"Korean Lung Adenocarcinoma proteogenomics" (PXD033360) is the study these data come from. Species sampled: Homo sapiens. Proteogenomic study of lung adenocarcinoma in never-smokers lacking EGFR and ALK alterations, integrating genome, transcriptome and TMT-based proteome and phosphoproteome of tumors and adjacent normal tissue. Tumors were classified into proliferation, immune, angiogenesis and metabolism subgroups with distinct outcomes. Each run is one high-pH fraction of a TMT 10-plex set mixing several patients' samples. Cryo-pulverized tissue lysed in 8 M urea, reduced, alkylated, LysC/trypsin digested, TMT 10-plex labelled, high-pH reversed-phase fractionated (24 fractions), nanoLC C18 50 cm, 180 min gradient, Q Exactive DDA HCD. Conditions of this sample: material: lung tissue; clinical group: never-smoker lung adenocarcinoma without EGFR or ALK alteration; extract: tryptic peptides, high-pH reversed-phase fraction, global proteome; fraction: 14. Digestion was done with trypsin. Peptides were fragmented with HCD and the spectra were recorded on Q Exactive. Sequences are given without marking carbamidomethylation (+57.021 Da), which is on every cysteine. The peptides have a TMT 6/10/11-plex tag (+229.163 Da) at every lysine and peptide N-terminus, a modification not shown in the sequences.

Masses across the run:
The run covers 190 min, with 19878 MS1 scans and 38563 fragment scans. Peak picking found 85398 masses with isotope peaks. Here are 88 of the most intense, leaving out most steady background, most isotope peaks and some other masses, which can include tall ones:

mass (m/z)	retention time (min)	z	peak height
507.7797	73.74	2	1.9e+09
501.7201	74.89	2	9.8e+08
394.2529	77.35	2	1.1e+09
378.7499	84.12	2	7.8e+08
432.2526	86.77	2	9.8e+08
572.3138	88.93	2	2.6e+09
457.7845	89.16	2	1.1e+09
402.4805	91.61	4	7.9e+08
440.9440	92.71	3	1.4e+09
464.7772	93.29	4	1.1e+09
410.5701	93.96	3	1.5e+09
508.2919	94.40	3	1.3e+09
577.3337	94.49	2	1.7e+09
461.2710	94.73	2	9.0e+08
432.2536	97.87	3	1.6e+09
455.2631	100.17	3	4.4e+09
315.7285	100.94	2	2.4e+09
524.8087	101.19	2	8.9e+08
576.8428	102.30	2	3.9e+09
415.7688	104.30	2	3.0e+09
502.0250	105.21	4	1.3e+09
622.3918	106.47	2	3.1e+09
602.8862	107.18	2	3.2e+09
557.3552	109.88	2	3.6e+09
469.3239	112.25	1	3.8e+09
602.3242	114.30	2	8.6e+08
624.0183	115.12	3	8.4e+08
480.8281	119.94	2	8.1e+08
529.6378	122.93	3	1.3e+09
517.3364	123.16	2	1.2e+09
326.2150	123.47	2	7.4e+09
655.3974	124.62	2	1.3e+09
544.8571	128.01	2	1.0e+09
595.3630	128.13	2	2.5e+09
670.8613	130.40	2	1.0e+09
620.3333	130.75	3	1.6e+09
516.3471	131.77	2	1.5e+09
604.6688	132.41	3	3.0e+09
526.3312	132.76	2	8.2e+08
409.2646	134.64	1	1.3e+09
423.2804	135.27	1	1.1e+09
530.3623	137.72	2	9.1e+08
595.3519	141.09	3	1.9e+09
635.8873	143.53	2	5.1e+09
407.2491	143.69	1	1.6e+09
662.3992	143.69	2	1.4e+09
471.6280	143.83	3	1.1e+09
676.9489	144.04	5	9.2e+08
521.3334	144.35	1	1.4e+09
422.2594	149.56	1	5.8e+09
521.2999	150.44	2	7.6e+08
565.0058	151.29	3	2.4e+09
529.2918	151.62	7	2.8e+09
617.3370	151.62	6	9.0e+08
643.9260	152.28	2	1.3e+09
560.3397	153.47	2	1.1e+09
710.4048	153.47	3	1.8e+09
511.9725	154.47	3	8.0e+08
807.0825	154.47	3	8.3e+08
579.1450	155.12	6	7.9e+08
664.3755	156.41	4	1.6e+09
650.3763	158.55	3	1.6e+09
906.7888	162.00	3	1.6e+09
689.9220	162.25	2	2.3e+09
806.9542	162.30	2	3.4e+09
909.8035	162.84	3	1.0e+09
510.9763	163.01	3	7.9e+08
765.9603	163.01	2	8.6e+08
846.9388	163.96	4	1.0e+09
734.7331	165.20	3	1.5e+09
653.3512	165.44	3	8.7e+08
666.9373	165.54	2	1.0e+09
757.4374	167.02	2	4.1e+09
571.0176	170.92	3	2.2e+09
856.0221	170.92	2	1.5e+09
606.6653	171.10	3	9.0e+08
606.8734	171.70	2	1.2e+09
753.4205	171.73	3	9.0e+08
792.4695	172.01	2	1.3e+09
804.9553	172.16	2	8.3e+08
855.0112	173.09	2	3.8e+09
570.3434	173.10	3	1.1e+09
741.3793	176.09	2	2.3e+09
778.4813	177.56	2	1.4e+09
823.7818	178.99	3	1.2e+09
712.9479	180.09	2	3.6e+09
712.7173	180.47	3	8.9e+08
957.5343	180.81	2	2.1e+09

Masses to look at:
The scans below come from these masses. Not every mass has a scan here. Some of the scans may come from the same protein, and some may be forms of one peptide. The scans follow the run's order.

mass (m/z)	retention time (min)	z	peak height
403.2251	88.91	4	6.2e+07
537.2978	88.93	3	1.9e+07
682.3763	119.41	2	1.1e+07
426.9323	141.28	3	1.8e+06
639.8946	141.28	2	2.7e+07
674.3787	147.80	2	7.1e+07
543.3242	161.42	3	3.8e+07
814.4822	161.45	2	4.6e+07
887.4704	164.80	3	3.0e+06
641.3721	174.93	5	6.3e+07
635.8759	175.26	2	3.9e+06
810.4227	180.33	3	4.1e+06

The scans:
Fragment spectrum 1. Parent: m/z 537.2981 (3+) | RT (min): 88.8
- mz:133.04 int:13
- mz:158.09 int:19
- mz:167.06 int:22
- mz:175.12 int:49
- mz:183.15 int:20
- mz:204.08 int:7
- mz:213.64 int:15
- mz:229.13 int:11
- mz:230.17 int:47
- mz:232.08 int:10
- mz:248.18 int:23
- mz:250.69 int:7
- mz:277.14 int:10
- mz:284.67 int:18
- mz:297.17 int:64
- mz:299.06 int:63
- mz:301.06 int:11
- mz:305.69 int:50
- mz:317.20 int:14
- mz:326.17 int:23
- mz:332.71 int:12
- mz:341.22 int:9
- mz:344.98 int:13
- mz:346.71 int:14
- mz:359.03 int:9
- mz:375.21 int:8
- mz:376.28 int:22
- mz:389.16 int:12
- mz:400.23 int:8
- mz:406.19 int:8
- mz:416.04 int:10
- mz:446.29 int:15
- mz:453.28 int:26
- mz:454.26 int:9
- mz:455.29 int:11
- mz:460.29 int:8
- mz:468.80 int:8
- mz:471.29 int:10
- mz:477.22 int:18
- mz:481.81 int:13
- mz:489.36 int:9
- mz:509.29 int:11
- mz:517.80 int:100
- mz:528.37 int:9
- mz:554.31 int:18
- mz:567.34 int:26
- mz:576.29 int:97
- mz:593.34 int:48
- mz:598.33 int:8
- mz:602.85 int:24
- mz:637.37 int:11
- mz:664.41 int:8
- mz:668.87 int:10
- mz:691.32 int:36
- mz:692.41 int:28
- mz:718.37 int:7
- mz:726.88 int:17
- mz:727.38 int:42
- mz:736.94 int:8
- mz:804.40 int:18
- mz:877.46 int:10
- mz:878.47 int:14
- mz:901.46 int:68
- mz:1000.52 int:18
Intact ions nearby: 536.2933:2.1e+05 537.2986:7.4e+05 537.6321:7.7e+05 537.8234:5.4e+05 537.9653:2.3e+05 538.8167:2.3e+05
Candidate: SHRVPLDVACAR (prob. 0.99)
Fragment ions: 133.04 imm C(cam), 158.09 y1-NH3, 175.12 y1, 204.08 int. AC-CO, 229.13 y2-NH3, 230.17 cleaved tag, 232.08 int. AC, 297.17 b3-NH3²⁺, 305.69 b3²⁺, 317.20 b1, 326.17 int. PLD, 346.71 b4-NH3²⁺, 389.16 y3-NH3, 406.19 y3, 454.26 b2, 460.29 b6²⁺, 477.22 y4, 509.29 b7-NH3²⁺, 517.80 b7²⁺, 567.34 b8²⁺, 576.29 y5, 593.34 b3-NH3, 602.85 b9²⁺, 691.32 y6, 692.41 b4-NH3, 804.40 y7, 901.46 y8, 1000.52 y9

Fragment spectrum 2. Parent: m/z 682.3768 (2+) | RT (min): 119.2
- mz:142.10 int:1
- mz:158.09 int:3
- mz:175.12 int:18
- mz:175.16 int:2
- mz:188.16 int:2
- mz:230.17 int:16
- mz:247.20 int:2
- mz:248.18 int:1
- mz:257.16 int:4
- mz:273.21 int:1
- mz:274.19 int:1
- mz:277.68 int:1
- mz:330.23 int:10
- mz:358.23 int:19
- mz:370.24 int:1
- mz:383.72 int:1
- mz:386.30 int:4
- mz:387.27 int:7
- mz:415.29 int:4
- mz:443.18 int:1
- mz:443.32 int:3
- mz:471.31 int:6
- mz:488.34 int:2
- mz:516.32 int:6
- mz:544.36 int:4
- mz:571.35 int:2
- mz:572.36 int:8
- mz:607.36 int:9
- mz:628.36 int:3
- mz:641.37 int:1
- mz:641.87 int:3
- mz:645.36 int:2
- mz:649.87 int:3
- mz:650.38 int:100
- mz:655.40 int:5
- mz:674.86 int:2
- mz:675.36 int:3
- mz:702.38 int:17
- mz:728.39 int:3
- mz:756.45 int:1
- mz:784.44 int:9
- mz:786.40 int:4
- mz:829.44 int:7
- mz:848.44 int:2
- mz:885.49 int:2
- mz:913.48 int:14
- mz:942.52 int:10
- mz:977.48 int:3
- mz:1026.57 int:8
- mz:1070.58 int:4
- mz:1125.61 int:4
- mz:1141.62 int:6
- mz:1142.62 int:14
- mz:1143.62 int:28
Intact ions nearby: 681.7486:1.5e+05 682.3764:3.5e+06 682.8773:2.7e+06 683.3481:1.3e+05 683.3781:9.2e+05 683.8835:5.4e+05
Candidate: QITM[Oxidation]EELVR (prob. 0.99)
Fragment ions: 158.09 y1-NH3, 175.12 y1, 230.17 cleaved tag, 257.16 y2-NH3, 274.19 y2, 330.23 a1, 358.23 b1, 370.24 y3-NH3, 387.27 y3, 443.32 a2, 471.31 b2, 516.32 y4, 544.36 a3, 572.36 b3, 645.36 y5, 650.38 precursor-CH4SO²⁺, 655.40 b4-CH4SO, 728.39 y6-CH4SO, 784.44 b5-CH4SO, 829.44 y7-CH4SO, 848.44 b5, 913.48 b6-CH4SO, 942.52 y8-CH4SO, 977.48 b6, 1026.57 b7-CH4SO

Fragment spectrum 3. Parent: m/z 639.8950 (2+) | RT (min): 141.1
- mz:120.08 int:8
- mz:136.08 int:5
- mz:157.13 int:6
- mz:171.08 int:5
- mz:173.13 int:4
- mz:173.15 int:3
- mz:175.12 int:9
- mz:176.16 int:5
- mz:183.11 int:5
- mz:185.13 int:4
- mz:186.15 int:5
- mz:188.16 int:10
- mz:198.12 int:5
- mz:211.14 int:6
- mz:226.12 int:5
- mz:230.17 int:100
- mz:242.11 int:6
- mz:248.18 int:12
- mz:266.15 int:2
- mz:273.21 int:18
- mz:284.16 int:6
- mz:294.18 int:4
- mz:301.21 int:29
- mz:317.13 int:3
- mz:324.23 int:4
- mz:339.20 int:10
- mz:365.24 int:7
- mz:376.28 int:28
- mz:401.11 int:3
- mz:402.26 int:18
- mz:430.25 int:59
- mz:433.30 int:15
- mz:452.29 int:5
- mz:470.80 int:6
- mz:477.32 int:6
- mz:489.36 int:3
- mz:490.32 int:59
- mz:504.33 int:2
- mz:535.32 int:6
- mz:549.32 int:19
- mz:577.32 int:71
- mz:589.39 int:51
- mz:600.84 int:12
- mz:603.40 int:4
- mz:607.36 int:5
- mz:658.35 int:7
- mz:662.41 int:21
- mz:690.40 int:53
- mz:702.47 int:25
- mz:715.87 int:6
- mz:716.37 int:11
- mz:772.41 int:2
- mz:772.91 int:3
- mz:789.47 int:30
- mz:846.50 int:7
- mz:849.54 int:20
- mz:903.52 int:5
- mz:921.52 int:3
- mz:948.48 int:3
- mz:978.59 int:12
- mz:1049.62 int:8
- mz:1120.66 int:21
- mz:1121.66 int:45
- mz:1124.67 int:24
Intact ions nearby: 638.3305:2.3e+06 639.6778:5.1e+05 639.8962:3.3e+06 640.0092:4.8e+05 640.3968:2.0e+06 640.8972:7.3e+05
Candidate: AEFIVGGK (prob. 0.99)
Fragment ions: 120.08 imm F, 230.17 cleaved tag, 273.21 a1, 301.21 b1, 376.28 y1, 402.26 a2, 430.25 b2, 433.30 y2, 490.32 y3, 549.32 a3, 577.32 b3, 589.39 y4, 662.41 a4, 690.40 b4, 702.47 y5, 789.47 b5, 846.50 b6, 849.54 y6, 903.52 b7, 978.59 y7

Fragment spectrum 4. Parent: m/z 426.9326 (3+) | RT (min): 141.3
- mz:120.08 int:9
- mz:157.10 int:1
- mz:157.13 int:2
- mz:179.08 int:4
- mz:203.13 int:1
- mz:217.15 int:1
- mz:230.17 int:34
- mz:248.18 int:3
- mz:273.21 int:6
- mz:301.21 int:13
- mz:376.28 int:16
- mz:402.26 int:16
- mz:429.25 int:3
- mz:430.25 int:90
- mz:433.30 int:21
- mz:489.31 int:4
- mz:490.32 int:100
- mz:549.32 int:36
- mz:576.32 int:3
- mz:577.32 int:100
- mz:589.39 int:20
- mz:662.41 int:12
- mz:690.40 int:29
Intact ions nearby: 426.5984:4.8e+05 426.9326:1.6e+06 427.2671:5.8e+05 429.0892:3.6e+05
The same neutral mass as scan 3, in a different charge state and at about the same time. Shared peaks include that scan's b1, b2, b3, b4, y1, y2, y3 and y4.
Candidate: AEFIVGGK (prob. 0.99)
Fragment ions: 120.08 imm F, 157.10 int. VG, 217.15 y2²⁺, 230.17 cleaved tag, 273.21 a1, 301.21 b1, 376.28 y1, 402.26 a2, 430.25 b2, 433.30 y2, 490.32 y3, 549.32 a3, 577.32 b3, 589.39 y4, 662.41 a4, 690.40 b4

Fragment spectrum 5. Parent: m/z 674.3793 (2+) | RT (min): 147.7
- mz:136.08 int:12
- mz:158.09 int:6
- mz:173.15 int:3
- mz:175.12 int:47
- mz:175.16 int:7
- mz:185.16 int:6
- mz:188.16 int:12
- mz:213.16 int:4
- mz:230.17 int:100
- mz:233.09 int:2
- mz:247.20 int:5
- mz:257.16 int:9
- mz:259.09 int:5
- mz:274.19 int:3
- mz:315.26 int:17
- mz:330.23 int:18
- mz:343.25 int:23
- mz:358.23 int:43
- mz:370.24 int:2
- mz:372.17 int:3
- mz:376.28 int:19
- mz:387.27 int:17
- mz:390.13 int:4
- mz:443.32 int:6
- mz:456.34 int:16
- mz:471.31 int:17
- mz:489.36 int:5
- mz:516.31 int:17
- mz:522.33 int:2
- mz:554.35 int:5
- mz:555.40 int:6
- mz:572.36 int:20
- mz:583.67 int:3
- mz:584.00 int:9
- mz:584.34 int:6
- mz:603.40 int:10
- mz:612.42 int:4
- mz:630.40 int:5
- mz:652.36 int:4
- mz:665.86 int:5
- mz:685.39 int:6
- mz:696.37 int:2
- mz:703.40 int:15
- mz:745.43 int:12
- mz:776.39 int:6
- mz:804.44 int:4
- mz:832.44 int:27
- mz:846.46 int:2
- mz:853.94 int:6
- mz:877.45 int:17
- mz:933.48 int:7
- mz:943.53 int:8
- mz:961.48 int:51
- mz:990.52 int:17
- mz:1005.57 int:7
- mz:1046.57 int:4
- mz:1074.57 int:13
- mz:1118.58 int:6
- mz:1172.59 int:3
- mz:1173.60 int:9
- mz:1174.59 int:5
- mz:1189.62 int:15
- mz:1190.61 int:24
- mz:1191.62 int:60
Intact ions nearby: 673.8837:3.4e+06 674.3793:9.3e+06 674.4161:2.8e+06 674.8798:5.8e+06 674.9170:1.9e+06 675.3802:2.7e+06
Relative to scan 2, this peptide measures about 16.00 Da lighter. The peaks in common include that scan's b1, b2, b3, y1, y2, y3 and y4. Shifted by that mass: scan 2's b5 to 832.44, b6 to 961.48.
Candidate: QITMEELVR (prob. 0.99)
Fragment ions: 158.09 y1-NH3, 175.12 y1, 185.16 int. LV-CO, 213.16 int. LV, 230.17 cleaved tag, 233.09 int. TM, 257.16 y2-NH3, 259.09 int. EE, 274.19 y2, 330.23 a1, 358.23 b1, 370.24 y3-NH3, 372.17 int. EEL, 387.27 y3, 390.13 int. MEE, 443.32 a2, 471.31 b2, 516.31 y4, 554.35 b3-H2O, 572.36 b3, 665.86 precursor-NH3²⁺, 685.39 b4-H2O, 703.40 b4, 776.39 y6, 804.44 a5, 832.44 b5, 877.45 y7, 961.48 b6, 990.52 y8, 1074.57 b7

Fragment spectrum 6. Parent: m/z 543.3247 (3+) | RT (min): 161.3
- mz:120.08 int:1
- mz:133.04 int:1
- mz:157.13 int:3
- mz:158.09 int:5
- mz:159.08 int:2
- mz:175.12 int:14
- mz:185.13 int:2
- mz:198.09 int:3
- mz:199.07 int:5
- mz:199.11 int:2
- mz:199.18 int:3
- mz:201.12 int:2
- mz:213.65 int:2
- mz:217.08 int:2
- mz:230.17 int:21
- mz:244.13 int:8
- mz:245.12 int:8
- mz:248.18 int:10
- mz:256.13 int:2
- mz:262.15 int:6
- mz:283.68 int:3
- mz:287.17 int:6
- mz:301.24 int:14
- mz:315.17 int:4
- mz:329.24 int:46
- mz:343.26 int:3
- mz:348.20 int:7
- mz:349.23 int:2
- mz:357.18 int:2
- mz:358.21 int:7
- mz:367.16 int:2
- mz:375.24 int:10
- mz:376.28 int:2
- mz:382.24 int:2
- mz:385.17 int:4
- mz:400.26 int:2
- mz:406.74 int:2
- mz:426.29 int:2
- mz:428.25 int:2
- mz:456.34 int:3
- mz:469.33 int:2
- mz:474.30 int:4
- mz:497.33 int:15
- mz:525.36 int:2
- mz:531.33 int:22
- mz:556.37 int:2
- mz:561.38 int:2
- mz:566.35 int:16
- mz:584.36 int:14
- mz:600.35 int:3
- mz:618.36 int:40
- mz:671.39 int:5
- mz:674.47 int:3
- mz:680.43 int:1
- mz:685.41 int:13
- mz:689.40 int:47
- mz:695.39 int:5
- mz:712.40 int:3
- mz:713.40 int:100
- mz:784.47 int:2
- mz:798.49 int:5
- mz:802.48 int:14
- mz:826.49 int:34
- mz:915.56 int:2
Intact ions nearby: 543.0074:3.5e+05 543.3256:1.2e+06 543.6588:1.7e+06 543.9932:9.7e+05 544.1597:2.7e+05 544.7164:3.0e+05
Candidate: VPASELLASGVLSR (prob. 0.99)
Fragment ions: 157.13 int. LA-CO, 158.09 y1-NH3, 159.08 int. AS, 175.12 y1, 185.13 int. LA, 199.07 int. SE-H2O, 201.12 int. LS, 217.08 int. SE, 230.17 cleaved tag, 244.13 int. SGV, 245.12 y2-NH3, 256.13 int. PAS, 262.15 y2, 301.24 a1, 315.17 int. ASGV, 329.24 b1, 358.21 y3-NH3, 375.24 y3, 385.17 int. PASE, 426.29 b2, 469.33 a3, 474.30 y4, 497.33 b3, 531.33 y5, 556.37 a4, 566.35 b4-H2O, 584.36 b4, 600.35 y6-H2O, 618.36 y6, 671.39 y7-H2O, 685.41 a5, 689.40 y7, 695.39 b5-H2O, 713.40 b5, 784.47 y8-H2O, 798.49 a6, 802.48 y8, 826.49 b6, 915.56 y9

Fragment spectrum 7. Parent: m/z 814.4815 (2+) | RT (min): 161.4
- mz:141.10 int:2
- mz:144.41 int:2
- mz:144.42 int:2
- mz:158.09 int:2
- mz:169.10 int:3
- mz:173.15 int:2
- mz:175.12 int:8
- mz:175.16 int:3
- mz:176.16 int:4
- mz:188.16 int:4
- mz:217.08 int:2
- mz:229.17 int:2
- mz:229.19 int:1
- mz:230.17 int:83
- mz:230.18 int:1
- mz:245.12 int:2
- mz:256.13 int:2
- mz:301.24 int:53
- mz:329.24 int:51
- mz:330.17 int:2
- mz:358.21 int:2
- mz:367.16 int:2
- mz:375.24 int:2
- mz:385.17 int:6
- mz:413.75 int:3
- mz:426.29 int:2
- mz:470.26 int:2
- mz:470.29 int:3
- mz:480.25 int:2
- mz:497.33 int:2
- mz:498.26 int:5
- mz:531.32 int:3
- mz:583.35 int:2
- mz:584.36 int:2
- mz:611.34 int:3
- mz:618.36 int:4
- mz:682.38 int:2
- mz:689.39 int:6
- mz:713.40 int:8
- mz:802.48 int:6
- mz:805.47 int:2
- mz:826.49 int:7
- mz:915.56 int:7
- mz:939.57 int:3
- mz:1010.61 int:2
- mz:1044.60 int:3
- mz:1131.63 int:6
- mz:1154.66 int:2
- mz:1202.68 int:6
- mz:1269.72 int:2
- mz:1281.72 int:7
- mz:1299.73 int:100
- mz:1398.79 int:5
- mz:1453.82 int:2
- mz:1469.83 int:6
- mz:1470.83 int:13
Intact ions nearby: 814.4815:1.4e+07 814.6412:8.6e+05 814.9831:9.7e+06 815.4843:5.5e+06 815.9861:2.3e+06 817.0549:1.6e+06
The same neutral mass as scan 6, in a different charge state and at about the same time. The peaks in common include scan 6's b6, y1, y3, y5, y6, y7, y8 and y9.
Candidate: VPASELLASGVLSR (prob. 0.99)
Fragment ions: 141.10 int. PA-CO, 158.09 y1-NH3, 169.10 int. PA, 175.12 y1, 217.08 int. SE, 230.17 cleaved tag, 245.12 y2-NH3, 256.13 int. PAS, 301.24 a1, 329.24 b1, 330.17 int. SEL, 358.21 y3-NH3, 375.24 y3, 385.17 int. PASE, 426.29 b2, 497.33 b3, 498.26 int. PASEL, 531.32 y5, 584.36 b4, 611.34 int. PASELL, 618.36 y6, 689.39 y7, 713.40 b5, 802.48 y8, 805.47 precursor-H2O²⁺, 826.49 b6, 915.56 y9, 939.57 b7, 1010.61 b8, 1044.60 y10, 1131.63 y11, 1154.66 b10, 1202.68 y12, 1281.72 y13-H2O, 1299.73 y13

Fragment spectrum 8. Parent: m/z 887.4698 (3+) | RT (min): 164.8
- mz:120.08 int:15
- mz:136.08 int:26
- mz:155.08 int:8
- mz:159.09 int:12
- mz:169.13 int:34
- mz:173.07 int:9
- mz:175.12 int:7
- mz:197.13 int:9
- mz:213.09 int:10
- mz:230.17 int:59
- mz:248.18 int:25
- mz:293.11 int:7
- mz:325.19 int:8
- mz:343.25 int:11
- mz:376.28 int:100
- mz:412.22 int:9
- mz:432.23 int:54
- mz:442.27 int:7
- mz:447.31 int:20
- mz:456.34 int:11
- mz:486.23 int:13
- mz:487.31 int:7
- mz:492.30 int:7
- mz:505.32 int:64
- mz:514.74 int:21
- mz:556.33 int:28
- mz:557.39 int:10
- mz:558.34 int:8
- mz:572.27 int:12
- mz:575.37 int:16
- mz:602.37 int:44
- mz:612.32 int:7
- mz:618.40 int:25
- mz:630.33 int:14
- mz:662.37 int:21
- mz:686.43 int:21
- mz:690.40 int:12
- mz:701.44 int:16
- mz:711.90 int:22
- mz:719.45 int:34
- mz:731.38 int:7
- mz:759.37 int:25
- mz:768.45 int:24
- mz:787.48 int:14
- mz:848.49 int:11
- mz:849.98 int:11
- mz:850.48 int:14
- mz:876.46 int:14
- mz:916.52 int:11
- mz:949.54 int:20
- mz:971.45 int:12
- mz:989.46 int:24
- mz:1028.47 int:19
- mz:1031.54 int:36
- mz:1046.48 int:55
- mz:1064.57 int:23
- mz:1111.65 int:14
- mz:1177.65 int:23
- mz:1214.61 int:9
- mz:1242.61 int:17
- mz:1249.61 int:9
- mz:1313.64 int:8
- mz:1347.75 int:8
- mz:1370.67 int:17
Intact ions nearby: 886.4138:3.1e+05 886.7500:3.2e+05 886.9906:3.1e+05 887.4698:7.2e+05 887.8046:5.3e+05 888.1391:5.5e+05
Candidate: SDPTEETGPVAGILDTETLEK (prob. 0.99)
Fragment ions: 155.08 int. GP, 169.13 int. PV-CO, 197.13 int. PV, 213.09 int. DP, 230.17 cleaved tag, 325.19 int. GPVA, 376.28 y1, 432.23 b2, 487.31 y2-H2O, 505.32 y2, 612.32 b4-H2O, 618.40 y3, 630.33 b4, 701.44 y4-H2O, 719.45 y4, 731.38 a5, 759.37 b5, 848.49 y5, 949.54 y6, 971.45 b7-H2O, 989.46 b7, 1028.47 b8-H2O, 1046.48 b8, 1064.57 y7, 1177.65 y8, 1214.61 a10, 1242.61 b10, 1313.64 b11, 1347.75 y10, 1370.67 b12

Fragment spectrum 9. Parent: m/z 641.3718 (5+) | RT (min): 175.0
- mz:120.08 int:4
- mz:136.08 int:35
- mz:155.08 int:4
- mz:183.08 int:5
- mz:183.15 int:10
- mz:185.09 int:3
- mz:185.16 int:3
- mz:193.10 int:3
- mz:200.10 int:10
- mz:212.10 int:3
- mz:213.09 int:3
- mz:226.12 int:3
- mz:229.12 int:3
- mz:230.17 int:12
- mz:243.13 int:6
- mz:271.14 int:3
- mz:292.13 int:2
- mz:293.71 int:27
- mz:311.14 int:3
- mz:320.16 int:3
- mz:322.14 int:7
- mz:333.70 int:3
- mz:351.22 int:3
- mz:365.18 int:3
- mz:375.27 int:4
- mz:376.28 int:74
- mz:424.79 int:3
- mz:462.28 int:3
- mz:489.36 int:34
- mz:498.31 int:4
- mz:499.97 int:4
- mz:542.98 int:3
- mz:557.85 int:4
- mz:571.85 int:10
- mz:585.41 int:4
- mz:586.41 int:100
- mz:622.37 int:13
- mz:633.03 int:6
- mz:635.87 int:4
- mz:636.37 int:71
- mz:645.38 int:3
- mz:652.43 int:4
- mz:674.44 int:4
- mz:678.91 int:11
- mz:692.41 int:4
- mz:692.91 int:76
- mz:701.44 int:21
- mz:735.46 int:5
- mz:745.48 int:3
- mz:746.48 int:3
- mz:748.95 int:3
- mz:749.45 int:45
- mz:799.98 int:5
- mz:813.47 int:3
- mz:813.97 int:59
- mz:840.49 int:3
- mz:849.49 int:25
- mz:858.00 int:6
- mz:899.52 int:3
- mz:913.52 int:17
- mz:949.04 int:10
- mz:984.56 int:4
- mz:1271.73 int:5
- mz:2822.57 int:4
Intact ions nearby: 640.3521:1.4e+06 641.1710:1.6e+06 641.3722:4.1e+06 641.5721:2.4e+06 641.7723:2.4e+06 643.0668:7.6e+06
Candidate: GIIRPGTAFELLEAQAATGYVIDPIK picked at isotope +1 (prob. 0.99)
Fragment ions: 120.08 imm F, 136.08 imm Y, 155.08 int. PG, 185.09 int. DP-CO, 200.10 int. AQ, 213.09 int. DP, 229.12 int. ID, 230.17 cleaved tag, 243.13 int. EL, 271.14 int. AQA, 293.71 y3²⁺, 320.16 int. TAF, 322.14 int. TGY, 351.22 y4²⁺, 376.28 y1, 489.36 y2, 498.31 b8²⁺, 571.85 b9²⁺, 586.41 y3, 636.37 b10²⁺, 692.91 b11²⁺, 701.44 y4, 749.45 b12²⁺, 813.97 b13²⁺, 840.49 b14-H2O²⁺, 849.49 b14²⁺, 913.52 b15²⁺, 949.04 b16²⁺, 984.56 b17²⁺, 1271.73 b10

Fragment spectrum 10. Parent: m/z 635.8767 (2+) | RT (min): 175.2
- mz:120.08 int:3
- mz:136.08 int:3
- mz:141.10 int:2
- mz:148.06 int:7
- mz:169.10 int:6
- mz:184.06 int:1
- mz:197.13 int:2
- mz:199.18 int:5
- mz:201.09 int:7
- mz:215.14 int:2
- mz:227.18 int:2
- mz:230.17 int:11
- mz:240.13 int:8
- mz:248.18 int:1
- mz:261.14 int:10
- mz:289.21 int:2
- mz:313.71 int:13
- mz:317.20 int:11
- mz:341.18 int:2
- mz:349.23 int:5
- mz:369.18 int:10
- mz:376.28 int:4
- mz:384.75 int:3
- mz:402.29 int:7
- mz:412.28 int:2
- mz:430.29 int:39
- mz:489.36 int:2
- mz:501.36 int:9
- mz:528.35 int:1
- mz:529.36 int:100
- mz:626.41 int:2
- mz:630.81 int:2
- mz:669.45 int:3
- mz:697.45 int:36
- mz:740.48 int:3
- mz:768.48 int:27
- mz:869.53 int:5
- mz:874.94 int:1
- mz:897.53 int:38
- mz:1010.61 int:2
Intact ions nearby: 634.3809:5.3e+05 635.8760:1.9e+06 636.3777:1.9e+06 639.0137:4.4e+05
Candidate: SLVPAAELLE (prob. 0.99)
Fragment ions: 141.10 int. PA-CO, 148.06 y1, 169.10 int. PA, 197.13 int. VP, 199.18 int. LL-CO, 201.09 int. AE, 227.18 int. LL, 230.17 cleaved tag, 240.13 int. PAA, 261.14 y2, 289.21 a1, 317.20 b1, 369.18 int. PAAE, 402.29 a2, 412.28 b2-H2O, 430.29 b2, 501.36 a3, 529.36 b3, 626.41 b4, 669.45 a5, 697.45 b5, 740.48 a6, 768.48 b6, 869.53 a7, 897.53 b7, 1010.61 b8

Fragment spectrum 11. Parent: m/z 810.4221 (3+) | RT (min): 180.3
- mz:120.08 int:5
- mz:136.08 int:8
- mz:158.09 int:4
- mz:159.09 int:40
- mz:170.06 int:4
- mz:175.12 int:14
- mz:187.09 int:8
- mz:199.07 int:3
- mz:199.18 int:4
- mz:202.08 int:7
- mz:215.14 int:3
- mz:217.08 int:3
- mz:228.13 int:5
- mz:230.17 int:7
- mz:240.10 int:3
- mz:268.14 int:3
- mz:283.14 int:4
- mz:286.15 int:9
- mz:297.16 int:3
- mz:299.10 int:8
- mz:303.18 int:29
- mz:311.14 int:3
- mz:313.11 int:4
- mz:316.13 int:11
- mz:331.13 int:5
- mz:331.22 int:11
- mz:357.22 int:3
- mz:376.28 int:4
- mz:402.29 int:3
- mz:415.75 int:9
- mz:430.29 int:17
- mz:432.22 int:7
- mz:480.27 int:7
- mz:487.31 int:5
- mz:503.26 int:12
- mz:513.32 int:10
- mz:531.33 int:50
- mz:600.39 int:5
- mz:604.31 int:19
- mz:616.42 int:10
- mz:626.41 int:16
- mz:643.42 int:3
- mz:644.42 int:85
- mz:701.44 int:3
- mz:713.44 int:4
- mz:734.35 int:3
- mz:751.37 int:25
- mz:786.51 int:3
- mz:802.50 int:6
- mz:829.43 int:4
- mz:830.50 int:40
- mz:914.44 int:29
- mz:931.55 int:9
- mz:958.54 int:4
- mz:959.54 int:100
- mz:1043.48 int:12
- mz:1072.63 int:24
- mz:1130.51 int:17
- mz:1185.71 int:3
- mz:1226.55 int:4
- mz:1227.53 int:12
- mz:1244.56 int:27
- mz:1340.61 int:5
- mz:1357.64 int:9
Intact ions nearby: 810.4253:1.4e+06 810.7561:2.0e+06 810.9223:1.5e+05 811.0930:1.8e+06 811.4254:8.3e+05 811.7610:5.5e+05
Candidate: TVTIWEIINSEYFTAEQR (prob. 0.99)
Fragment ions: 120.08 imm F, 136.08 imm Y, 158.09 y1-NH3, 159.09 imm W, 175.12 y1, 199.07 int. SE-H2O, 202.08 int. NS, 215.14 int. TI, 217.08 int. SE, 228.13 int. IN, 230.17 cleaved tag, 283.14 int. YF-CO, 286.15 y2-NH3, 303.18 y2, 311.14 int. YF, 313.11 int. NSE-H2O, 316.13 int. WE, 331.13 int. NSE, 331.22 b1, 402.29 a2, 430.29 b2, 432.22 y3, 503.26 y4, 513.32 b3-H2O, 531.33 b3, 604.31 y5, 616.42 a4, 626.41 b4-H2O, 644.42 b4, 734.35 y6-NH3, 751.37 y6, 802.50 a5, 830.50 b5, 914.44 y7, 931.55 a6, 959.54 b6, 1043.48 y8, 1072.63 b7, 1130.51 y9, 1185.71 b8, 1226.55 y10-H2O, 1227.53 y10-NH3, 1244.56 y10, 1340.61 y11-NH3, 1357.64 y11

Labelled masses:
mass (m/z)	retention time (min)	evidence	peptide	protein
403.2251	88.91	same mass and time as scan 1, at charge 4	SHRVPLDVACAR	PLEC
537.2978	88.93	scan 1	SHRVPLDVACAR	PLEC
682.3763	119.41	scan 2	QITM[Oxidation]EELVR	PLEC
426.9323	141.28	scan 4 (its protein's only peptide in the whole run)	AEFIVGGK	CSNK1A1 (rests on one peptide)
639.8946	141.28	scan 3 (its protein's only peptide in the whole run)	AEFIVGGK	CSNK1A1 (rests on one peptide)
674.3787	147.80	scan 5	QITMEELVR	PLEC
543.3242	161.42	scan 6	VPASELLASGVLSR	PLEC
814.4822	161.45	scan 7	VPASELLASGVLSR	PLEC
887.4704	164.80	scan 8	SDPTEETGPVAGILDTETLEK	PLEC
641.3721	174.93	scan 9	GIIRPGTAFELLEAQAATGYVIDPIK picked at isotope +1	PLEC
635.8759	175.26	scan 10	SLVPAAELLE	PLEC
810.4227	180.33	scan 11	TVTIWEIINSEYFTAEQR	PLEC

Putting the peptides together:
- Scans 1, 2, 5, 6, 7, 8, 9, 10 and 11: 7 peptides of Plectin (PLEC, Q15149). These scans cover residues 3058-3075, 3116-3125, 3286-3297, 3449-3462, 4028-4036, 4093-4118 and 4408-4428 of its 4684 residues.